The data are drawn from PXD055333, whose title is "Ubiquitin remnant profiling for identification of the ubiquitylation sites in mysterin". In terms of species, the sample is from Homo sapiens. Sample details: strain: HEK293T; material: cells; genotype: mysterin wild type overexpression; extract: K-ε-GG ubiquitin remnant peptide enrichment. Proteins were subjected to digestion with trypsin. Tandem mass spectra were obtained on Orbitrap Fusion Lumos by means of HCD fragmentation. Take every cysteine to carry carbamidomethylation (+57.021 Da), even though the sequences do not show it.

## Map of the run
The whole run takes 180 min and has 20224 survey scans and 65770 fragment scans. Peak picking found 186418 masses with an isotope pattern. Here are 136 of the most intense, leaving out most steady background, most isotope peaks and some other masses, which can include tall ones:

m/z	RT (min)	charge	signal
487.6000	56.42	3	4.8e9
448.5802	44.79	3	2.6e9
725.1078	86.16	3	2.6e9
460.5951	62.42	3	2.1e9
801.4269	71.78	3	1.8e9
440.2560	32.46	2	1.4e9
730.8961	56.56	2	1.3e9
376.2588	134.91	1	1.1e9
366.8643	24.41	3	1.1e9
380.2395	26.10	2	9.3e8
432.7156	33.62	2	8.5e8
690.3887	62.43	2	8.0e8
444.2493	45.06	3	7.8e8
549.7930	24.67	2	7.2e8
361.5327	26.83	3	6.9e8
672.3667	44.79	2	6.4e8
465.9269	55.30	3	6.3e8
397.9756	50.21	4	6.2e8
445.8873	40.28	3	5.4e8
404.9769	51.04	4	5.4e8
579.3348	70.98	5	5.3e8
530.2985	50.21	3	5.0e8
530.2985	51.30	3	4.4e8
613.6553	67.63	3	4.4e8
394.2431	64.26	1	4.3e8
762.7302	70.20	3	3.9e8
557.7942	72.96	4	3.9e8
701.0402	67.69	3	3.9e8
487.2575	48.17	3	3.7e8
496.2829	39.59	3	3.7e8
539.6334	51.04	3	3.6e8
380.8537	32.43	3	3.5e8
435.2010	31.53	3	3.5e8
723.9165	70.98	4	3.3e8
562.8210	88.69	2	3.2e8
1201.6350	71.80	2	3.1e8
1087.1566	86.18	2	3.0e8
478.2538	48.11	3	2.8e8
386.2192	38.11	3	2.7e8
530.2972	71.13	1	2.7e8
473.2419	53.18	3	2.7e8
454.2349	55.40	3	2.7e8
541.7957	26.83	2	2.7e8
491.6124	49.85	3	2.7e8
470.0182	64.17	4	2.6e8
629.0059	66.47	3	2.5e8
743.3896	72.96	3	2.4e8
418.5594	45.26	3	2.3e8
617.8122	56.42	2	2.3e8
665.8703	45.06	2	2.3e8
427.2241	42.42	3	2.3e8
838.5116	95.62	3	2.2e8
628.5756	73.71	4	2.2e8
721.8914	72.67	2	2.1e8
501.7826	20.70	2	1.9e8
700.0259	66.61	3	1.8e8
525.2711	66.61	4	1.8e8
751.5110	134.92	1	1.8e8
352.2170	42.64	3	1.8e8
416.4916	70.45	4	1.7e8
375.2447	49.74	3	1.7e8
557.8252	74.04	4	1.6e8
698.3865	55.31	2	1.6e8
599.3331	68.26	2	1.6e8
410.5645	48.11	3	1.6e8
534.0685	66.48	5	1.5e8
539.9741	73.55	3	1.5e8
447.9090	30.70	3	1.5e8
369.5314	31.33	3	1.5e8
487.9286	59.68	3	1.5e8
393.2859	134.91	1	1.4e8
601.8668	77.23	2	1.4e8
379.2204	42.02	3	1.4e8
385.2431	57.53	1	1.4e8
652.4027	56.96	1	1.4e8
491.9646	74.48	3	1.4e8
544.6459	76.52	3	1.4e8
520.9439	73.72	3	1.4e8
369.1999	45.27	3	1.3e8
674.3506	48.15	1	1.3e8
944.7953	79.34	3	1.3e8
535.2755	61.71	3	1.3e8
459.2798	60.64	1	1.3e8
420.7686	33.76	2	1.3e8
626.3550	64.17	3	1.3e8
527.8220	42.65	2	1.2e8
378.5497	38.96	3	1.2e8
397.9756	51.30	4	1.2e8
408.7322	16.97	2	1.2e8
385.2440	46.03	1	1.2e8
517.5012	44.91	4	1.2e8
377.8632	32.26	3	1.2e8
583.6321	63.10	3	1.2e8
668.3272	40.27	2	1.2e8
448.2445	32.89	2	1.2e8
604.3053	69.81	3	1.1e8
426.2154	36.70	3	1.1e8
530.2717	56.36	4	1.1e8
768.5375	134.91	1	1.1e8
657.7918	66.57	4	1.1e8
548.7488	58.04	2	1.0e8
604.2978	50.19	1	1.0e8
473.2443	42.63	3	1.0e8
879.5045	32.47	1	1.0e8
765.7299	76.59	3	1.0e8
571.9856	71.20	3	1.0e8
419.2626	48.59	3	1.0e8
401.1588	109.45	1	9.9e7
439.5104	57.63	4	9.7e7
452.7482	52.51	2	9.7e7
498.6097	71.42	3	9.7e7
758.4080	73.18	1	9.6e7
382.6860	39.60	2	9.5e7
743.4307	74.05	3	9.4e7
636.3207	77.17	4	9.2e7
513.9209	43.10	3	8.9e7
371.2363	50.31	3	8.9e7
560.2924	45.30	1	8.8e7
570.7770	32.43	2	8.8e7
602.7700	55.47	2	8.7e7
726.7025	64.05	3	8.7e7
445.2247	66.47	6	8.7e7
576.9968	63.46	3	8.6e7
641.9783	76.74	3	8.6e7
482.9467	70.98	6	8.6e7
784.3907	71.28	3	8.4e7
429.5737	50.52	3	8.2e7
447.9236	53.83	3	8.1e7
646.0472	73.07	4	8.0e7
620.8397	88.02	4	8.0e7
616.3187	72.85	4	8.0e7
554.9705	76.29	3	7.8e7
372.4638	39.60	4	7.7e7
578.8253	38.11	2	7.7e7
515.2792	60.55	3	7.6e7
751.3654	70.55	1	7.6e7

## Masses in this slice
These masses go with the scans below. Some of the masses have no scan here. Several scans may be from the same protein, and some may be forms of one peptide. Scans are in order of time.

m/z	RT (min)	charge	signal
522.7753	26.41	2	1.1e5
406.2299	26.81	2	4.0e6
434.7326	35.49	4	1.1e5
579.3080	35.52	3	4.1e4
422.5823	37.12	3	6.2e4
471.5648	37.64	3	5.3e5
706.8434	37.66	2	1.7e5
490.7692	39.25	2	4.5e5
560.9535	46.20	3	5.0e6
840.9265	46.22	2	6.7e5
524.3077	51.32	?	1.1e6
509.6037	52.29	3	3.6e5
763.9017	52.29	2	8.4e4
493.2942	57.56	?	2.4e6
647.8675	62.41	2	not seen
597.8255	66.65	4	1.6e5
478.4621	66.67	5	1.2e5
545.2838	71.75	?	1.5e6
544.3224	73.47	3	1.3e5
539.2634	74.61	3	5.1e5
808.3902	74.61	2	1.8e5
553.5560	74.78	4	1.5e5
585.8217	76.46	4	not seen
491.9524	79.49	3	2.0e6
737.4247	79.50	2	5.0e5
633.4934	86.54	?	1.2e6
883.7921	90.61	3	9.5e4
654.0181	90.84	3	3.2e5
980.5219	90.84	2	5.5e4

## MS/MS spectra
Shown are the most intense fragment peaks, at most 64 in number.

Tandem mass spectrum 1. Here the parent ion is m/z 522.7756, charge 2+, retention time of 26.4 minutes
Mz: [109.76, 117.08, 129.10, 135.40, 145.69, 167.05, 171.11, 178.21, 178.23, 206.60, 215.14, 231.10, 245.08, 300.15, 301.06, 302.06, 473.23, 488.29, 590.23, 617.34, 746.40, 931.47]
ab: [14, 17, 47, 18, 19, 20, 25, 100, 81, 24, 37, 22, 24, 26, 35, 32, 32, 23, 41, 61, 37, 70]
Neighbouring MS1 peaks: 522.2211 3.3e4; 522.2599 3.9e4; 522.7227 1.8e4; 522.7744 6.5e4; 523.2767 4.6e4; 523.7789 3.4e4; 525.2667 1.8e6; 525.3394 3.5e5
Ions assigned: 488.29 y3, 617.34 y4, 931.47 y7, 171.11 b2, 300.15 b3
Assignment: LGEQEAK[GG]R
Match confidence: very strong, 99%
Source protein: Importin subunit alpha-5 (KPNA1, P52294)

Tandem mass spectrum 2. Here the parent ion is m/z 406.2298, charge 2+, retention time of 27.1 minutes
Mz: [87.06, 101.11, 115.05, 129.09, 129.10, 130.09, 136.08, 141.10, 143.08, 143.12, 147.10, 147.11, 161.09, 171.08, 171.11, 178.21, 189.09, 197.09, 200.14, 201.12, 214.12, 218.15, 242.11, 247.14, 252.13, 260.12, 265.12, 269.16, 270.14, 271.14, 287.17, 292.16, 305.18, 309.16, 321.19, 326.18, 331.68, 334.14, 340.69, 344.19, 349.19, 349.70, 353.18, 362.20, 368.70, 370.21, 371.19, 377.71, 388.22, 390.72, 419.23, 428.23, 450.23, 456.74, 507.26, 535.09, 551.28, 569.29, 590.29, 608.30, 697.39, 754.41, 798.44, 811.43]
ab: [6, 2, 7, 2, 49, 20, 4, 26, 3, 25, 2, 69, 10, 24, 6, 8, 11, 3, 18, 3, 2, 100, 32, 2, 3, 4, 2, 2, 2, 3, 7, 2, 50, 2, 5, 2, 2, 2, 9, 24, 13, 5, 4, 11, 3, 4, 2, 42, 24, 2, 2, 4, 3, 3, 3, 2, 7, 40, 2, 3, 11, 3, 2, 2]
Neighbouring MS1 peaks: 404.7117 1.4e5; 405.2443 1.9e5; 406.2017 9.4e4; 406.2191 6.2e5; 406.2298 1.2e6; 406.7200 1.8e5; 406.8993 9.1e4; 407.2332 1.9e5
Ions assigned: no ion series assigned
Assignment: unidentified

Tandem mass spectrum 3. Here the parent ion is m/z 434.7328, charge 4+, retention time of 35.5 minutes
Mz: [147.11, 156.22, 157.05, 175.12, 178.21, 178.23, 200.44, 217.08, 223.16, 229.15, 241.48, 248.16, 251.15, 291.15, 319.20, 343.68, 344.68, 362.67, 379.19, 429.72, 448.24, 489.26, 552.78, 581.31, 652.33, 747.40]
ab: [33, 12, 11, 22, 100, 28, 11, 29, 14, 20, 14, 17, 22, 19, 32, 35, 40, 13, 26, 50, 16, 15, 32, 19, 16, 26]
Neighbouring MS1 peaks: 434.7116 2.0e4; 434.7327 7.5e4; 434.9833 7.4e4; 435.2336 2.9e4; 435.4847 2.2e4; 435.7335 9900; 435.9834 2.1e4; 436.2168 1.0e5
Ions assigned: 147.11 y1, 248.16 y2, 319.20 y3, 747.40 y6, 251.15 b2, 489.26 b4, 344.68 b6 2+, 552.78 b10 2+, 379.19 b7-H2O 2+, 429.72 b8-H2O 2+, 223.16 a2
Assignment: HLTHAQSTLDAK[GG]ATK
Match confidence: very strong, 99%
Source protein: 3-beta-hydroxysteroid-Delta(8),Delta(7)-isomerase (EBP, Q15125)

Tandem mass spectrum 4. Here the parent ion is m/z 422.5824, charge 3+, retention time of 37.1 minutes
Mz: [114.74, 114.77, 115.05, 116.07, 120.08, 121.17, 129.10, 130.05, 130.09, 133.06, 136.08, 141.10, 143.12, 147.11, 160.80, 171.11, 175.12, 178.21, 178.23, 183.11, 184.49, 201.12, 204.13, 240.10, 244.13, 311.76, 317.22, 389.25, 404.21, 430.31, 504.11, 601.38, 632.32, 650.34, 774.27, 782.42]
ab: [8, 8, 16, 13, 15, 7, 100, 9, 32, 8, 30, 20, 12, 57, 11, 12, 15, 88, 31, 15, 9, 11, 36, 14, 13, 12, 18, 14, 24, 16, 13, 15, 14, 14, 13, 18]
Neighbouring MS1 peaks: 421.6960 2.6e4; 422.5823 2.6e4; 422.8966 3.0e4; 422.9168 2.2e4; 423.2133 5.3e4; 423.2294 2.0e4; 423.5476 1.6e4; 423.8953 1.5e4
Ions assigned: no ion series assigned
Assignment: unidentified

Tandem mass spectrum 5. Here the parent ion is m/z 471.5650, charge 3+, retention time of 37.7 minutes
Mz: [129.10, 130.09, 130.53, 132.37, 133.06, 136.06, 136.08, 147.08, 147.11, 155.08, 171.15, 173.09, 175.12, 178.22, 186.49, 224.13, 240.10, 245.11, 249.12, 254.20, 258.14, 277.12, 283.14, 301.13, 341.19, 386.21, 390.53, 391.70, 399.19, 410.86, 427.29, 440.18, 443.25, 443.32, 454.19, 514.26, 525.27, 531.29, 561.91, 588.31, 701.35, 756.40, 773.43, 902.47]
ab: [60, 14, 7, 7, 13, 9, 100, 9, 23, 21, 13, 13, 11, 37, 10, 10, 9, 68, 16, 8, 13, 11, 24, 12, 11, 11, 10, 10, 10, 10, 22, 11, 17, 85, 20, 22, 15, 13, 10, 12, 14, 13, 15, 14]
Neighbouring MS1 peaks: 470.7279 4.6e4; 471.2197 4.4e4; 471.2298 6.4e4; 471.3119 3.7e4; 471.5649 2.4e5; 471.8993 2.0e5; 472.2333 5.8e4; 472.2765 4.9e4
Ions assigned: 147.11 y1, 531.29 y4, 773.43 y5, 902.47 y6, 525.27 y7 2+, 129.10 y1-H2O, 130.09 y1-NH3, 258.14 y2-NH3, 386.21 y3-NH3, 514.26 y4-NH3, 756.40 y5-NH3, 173.09 a2, 136.08 imm. Y
Assignment: EAYFEK[GG]QQQK
Match confidence: very strong, 99%
Source protein: Ataxin-3 (ATXN3, P54252)

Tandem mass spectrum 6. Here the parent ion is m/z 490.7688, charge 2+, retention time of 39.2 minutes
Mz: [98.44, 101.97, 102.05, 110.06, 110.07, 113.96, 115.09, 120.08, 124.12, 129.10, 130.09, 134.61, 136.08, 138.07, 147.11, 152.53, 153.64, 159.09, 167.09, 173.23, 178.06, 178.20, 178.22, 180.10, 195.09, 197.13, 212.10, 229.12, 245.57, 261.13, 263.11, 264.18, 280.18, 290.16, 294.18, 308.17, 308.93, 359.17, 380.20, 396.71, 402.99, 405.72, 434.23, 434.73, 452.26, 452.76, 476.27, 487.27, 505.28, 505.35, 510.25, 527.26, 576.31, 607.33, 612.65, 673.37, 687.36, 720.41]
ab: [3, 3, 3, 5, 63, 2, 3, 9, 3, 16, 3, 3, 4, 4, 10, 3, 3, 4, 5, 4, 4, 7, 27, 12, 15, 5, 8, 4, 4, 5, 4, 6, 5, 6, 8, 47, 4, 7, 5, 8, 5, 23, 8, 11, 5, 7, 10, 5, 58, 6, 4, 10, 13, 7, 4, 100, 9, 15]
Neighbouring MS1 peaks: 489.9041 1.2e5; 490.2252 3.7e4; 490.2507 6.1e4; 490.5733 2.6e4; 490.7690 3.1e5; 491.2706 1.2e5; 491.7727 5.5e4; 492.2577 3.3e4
Ions assigned: 147.11 y1, 294.18 y2, 505.28 y4, 576.31 y5, 673.37 y6, 405.72 y7 2+, 434.23 y8 2+, 308.17 b3, 687.36 b7, 129.10 y1-H2O, 130.09 y1-NH3, 487.27 y4-H2O, 290.16 b3-H2O, 280.18 a3, 167.09 internal GH-CO, 195.09 internal GH, 212.10 internal PN, 359.17 internal PNF, 380.20 internal PAPN, 527.26 internal PAPNF, 110.07 imm. H, 120.08 imm. F
Assignment: IGHPAPNFK
Match confidence: very strong, 99%
Source protein: Peroxiredoxin-1 (PRDX1, Q06830)

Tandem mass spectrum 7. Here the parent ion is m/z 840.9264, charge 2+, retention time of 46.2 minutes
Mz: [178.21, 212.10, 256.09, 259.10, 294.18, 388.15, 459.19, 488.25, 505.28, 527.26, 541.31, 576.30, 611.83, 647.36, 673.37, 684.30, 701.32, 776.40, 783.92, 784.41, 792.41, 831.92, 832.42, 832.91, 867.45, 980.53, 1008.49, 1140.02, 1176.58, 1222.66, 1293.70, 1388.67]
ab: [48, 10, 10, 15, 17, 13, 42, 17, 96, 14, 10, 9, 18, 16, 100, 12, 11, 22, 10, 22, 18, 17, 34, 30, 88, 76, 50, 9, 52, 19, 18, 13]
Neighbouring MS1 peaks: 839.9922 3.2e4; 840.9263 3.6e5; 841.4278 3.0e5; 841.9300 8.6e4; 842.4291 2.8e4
Compared with scan 6, this peptide measures about 700.32 Da heavier. The peaks in common include scan 6's y2, y4, y5 and y6. Moved by the same mass: that scan's b3 to 1008.49 (b9 here).
Ions assigned: 294.18 y2, 505.28 y4, 576.30 y5, 673.37 y6, 867.45 y8, 980.53 y9, 1222.66 y10, 611.83 y10 2+, 1293.70 y11, 647.36 y11 2+, 776.40 y14 2+, 388.15 b4, 459.19 b5, 701.32 b6, 1008.49 b9, 1176.58 b11, 488.25 y4-NH3, 256.09 b3-H2O, 684.30 b6-NH3, 831.92 precursor-H2O 2+, 832.42 precursor-NH3 2+, 212.10 internal PN, 259.10 internal SGN, 527.26 internal PAPNF, 541.31 internal NAK[GG]I
Assignment: [Acetyl]-SSGNAK[GG]IGHPAPNFK
Match confidence: very strong, 99%
Source protein: Peroxiredoxin-1 (PRDX1, Q06830)

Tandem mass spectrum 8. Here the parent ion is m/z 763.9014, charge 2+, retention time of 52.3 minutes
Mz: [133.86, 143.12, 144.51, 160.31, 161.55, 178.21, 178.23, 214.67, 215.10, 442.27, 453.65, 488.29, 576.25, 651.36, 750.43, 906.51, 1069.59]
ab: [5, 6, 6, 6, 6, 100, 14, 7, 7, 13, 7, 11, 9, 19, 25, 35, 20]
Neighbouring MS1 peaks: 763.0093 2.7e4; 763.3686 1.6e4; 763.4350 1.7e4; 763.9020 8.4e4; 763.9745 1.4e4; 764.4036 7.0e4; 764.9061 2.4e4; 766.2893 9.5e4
Ions assigned: 488.29 y3, 651.36 y4, 750.43 y5, 906.51 y7, 1069.59 y8, 143.12 a2
Assignment: IGEGTYGVVYK[GG]AR
Match confidence: strong, 90%
Source protein: Cyclin-dependent kinase 2 (CDK2, P24941)

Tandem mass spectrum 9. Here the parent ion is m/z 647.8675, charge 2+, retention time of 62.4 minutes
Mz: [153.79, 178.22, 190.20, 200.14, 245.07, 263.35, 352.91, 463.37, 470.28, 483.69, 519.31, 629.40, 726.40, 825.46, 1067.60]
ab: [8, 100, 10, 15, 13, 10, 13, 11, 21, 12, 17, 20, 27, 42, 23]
Ions assigned: 726.40 y5, 825.46 y6, 1067.60 y7, 470.28 b3, 200.14 a2
Assignment: NLK[GG]VLYQFR
Match confidence: strong, 90%
Source protein: DnaJ homolog subfamily C member 11 (DNAJC11, Q9NVH1)

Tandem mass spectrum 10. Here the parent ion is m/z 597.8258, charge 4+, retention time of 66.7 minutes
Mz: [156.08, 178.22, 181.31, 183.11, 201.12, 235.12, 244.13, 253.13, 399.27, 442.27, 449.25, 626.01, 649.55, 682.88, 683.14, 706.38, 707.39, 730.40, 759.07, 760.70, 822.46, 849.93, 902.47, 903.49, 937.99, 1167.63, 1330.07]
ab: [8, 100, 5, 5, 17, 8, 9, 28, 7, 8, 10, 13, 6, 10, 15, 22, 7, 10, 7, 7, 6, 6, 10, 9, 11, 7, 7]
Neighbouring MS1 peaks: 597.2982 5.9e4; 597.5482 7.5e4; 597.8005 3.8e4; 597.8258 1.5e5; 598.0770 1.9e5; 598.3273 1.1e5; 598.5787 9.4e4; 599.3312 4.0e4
Ions assigned: 156.08 y1, 253.13 y2, 449.25 y4, 1167.63 y10, 706.38 y12 2+, 902.47 y16 2+, 937.99 y17 2+, 759.07 y20 3+, 201.12 b2, 235.12 y2-H2O, 183.11 b2-H2O
Assignment: ISAK[GG]AALAHPFFQDVTKPVPH
Match confidence: strong, 90%
Source protein: Cyclin-dependent kinase 2 (CDK2, P24941)

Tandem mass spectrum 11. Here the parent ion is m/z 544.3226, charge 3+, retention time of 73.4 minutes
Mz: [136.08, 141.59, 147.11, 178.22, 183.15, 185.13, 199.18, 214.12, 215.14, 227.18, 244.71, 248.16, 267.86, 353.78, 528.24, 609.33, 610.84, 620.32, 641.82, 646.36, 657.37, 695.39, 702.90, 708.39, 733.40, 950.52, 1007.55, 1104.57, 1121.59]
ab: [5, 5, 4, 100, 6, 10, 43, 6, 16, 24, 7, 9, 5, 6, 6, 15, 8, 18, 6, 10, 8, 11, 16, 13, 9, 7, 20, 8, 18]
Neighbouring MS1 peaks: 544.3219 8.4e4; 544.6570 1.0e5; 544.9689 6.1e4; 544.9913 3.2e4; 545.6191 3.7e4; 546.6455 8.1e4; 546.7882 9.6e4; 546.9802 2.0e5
Ions assigned: 147.11 y1, 248.16 y2, 609.33 y5, 708.39 y6, 950.52 y7, 1007.55 y8, 1121.59 y9, 610.84 y10 2+, 646.36 y11 2+, 702.90 y12 2+, 227.18 b2, 1104.57 y9-NH3, 199.18 a2, 185.13 internal LA, 214.12 internal VN
Assignment: ILLAVNGK[GG]VFDVTK
Match confidence: very strong, 99%
Source protein: Membrane-associated progesterone receptor component 2 (PGRMC2, O15173)

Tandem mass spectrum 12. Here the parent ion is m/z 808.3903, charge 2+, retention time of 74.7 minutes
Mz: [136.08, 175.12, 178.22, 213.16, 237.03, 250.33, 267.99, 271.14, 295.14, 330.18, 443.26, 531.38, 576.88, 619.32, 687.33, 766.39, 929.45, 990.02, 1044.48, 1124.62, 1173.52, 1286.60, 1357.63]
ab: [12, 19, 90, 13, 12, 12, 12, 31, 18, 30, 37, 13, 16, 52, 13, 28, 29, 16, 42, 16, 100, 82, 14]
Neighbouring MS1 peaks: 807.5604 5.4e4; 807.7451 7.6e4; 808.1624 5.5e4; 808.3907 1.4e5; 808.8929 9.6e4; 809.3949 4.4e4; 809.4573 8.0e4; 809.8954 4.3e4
Ions assigned: 175.12 y1, 619.32 y5, 766.39 y6, 929.45 y7, 1044.48 y8, 1173.52 y9, 1286.60 y10, 330.18 b2, 443.26 b3, 687.33 b5, 136.08 imm. Y
Assignment: SK[GG]IEDYFPEFAR
Match confidence: very strong, 99%
Source protein: Guanine nucleotide-binding protein G(s) subunit alpha isoforms short (GNAS, P63092)

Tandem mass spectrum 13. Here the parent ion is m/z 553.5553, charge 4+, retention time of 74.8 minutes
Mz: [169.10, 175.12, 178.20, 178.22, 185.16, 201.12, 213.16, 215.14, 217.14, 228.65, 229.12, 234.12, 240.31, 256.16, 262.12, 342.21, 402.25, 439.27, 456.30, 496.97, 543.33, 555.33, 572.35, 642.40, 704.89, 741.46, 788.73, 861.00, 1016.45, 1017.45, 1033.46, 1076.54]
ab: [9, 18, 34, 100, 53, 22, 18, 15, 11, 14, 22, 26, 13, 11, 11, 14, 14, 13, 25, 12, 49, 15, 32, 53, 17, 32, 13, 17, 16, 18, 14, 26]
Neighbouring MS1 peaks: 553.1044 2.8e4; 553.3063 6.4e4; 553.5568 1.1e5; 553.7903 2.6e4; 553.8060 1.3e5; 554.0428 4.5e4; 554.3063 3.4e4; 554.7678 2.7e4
Ions assigned: 175.12 y1, 456.30 y4, 228.65 y4 2+, 543.33 y5, 642.40 y6, 741.46 y7, 213.16 b2, 342.21 b3, 439.27 y4-NH3, 185.16 a2
Assignment: LVELLMHNDYK[GG]VVSPALR
Match confidence: strong, 90%
Source protein: Importin subunit alpha-5 (KPNA1, P52294) (or a close relative)

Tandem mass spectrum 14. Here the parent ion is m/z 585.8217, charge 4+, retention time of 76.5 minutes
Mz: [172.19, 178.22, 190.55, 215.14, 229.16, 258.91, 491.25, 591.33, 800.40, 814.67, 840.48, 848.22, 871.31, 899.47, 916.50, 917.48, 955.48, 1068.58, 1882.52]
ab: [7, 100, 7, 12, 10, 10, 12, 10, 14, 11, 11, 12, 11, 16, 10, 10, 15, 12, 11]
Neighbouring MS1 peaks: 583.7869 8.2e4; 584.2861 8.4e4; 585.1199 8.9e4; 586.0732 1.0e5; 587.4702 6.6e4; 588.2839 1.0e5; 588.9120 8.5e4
Ions assigned: 491.25 y4, 955.48 y8, 1068.58 y9, 591.33 y10 2+, 917.48 b8, 800.40 b7-H2O, 899.47 b8-H2O, 916.50 b15-H2O 2+, 215.14 a2
Assignment: ELNHPNIVK[GG]LLDVIHTENK
Match confidence: strong, 90%
Source protein: Cyclin-dependent kinase 2 (CDK2, P24941)

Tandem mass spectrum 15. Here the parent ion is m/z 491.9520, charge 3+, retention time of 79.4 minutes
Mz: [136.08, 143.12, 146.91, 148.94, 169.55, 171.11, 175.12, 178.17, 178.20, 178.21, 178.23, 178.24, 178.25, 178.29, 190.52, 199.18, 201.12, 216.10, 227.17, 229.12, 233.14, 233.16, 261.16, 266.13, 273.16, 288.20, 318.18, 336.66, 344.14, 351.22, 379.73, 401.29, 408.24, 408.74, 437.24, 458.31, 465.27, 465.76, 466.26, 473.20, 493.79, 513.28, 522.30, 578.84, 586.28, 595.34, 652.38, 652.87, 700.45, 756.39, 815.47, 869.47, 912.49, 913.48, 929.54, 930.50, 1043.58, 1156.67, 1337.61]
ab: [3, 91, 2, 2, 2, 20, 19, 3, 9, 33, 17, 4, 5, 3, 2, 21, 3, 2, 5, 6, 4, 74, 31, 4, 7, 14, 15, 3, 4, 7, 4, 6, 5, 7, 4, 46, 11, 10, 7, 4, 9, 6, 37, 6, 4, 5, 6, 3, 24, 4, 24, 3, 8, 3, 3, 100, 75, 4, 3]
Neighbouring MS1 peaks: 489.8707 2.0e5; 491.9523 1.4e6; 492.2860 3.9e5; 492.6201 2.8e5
Ions assigned: 175.12 y1, 288.20 y2, 401.29 y3, 458.31 y4, 700.45 y5, 815.47 y6, 408.24 y6 2+, 930.50 y7, 1043.58 y8, 522.30 y8 2+, 1156.67 y9, 578.84 y9 2+, 652.38 y10 2+, 171.11 b2, 318.18 b3, 912.49 y7-H2O, 913.48 y7-NH3, 513.28 y8-H2O 2+, 756.39 b7-H2O, 143.12 a2, 199.18 internal II-CO, 201.12 internal ID-CO, 227.17 internal II, 229.12 internal ID, 233.16 internal LF-CO, 261.16 internal LF, 344.14 internal IDD, 473.20 internal DDK[GG]
Assignment: GLFIIDDK[GG]GILR
Match confidence: very strong, 99%
Source protein: Peroxiredoxin-1 (PRDX1, Q06830) (or a close relative)

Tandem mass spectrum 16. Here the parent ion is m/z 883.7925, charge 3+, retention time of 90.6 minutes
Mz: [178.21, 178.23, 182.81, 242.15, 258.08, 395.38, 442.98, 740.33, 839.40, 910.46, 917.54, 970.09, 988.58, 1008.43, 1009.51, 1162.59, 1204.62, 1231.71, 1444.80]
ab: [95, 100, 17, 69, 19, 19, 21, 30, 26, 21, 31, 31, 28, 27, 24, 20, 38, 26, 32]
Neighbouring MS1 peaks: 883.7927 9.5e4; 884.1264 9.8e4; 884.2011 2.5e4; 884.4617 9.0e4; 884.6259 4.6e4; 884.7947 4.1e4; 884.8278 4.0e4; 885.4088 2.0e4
Ions assigned: 917.54 y7, 988.58 y8, 1444.80 y12, 1204.62 y21 2+, 242.15 b2
Assignment: LQSSDGEIFEVDVEIAK[GG]QSVTIK
Match confidence: weak, 55%
Other possibilities: LQSSDGEIFEVDVEIAKQSVTIK[GG] [very weak, 5%]
Localization is not certain.
Source protein: S-phase kinase-associated protein 1 (SKP1, P63208), if the peptide is right

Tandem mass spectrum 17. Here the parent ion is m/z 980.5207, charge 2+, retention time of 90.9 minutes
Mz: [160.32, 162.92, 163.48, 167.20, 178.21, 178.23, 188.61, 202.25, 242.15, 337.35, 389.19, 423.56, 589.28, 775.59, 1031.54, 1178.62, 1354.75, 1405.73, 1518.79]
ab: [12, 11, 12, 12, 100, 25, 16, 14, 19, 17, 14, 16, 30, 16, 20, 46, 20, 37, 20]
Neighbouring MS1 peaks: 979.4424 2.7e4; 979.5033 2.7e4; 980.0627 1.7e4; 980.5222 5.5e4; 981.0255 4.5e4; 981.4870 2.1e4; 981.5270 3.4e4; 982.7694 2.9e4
Ions assigned: 589.28 y4, 1031.54 y7, 1178.62 y8, 1405.73 y10, 242.15 b2, 1354.75 b11-NH3
Assignment: LQEALNLFK[GG]SIWNNR
Match confidence: strong, 90%
Source protein: Guanine nucleotide-binding protein G(s) subunit alpha isoforms short (GNAS, P63092)

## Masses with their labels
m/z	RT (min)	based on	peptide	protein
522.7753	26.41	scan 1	LGEQEAK[GG]R	KPNA1
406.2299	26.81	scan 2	no label	-
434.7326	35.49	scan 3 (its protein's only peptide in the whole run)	HLTHAQSTLDAK[GG]ATK	EBP (rests on one peptide)
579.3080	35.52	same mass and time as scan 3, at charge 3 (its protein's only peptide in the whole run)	HLTHAQSTLDAK[GG]ATK	EBP (rests on one peptide)
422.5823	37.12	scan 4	no label	-
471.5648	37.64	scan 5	EAYFEK[GG]QQQK	ATXN3
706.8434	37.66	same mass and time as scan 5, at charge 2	EAYFEK[GG]QQQK	ATXN3
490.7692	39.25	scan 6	IGHPAPNFK	PRDX1
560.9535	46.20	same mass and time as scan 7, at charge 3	[Acetyl]-SSGNAK[GG]IGHPAPNFK	PRDX1
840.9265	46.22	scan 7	[Acetyl]-SSGNAK[GG]IGHPAPNFK	PRDX1
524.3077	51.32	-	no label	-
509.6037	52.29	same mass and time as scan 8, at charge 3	IGEGTYGVVYK[GG]AR	CDK2
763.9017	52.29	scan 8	IGEGTYGVVYK[GG]AR	CDK2
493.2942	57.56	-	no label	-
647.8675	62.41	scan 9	NLK[GG]VLYQFR	DNAJC11
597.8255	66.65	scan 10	ISAK[GG]AALAHPFFQDVTKPVPH	CDK2
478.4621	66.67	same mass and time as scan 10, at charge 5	ISAK[GG]AALAHPFFQDVTKPVPH	CDK2
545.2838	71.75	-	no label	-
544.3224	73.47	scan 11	ILLAVNGK[GG]VFDVTK	PGRMC2
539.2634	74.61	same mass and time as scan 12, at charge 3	SK[GG]IEDYFPEFAR	GNAS
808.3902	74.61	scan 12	SK[GG]IEDYFPEFAR	GNAS
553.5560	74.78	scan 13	LVELLMHNDYK[GG]VVSPALR	KPNA1 (or a close relative)
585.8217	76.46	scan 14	ELNHPNIVK[GG]LLDVIHTENK	CDK2
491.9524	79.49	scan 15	GLFIIDDK[GG]GILR	PRDX1 (or a close relative)
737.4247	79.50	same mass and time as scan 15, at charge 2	GLFIIDDK[GG]GILR	PRDX1 (or a close relative)
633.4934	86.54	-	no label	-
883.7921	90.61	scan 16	LQSSDGEIFEVDVEIAK[GG]QSVTIK (uncertain)	SKP1, if the peptide is right
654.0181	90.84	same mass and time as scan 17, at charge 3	LQEALNLFK[GG]SIWNNR	GNAS
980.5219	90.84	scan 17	LQEALNLFK[GG]SIWNNR	GNAS

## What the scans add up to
- Scans 1 and 13: 2 peptides of Importin subunit alpha-5 (KPNA1, P52294). These scans cover residues 301-318 and 453-460 of its 538 residues. 1 of the peptides could also come from a close relative.
- Scans 6, 7 and 15: 3 peptides of Peroxiredoxin-1 (PRDX1, Q06830). These scans cover residues 2-16 and 129-140 of its 199 residues. 1 of the peptides could also come from a close relative.
- Scans 8, 10 and 14: 3 peptides of Cyclin-dependent kinase 2 (CDK2, P24941). These scans cover residues 10-22, 57-75 and 275-295 of its 298 residues.
- Scans 12 and 17: 2 peptides of Guanine nucleotide-binding protein G(s) subunit alpha isoforms short (GNAS, P63092). These scans cover residues 266-280 and 306-317 of its 394 residues.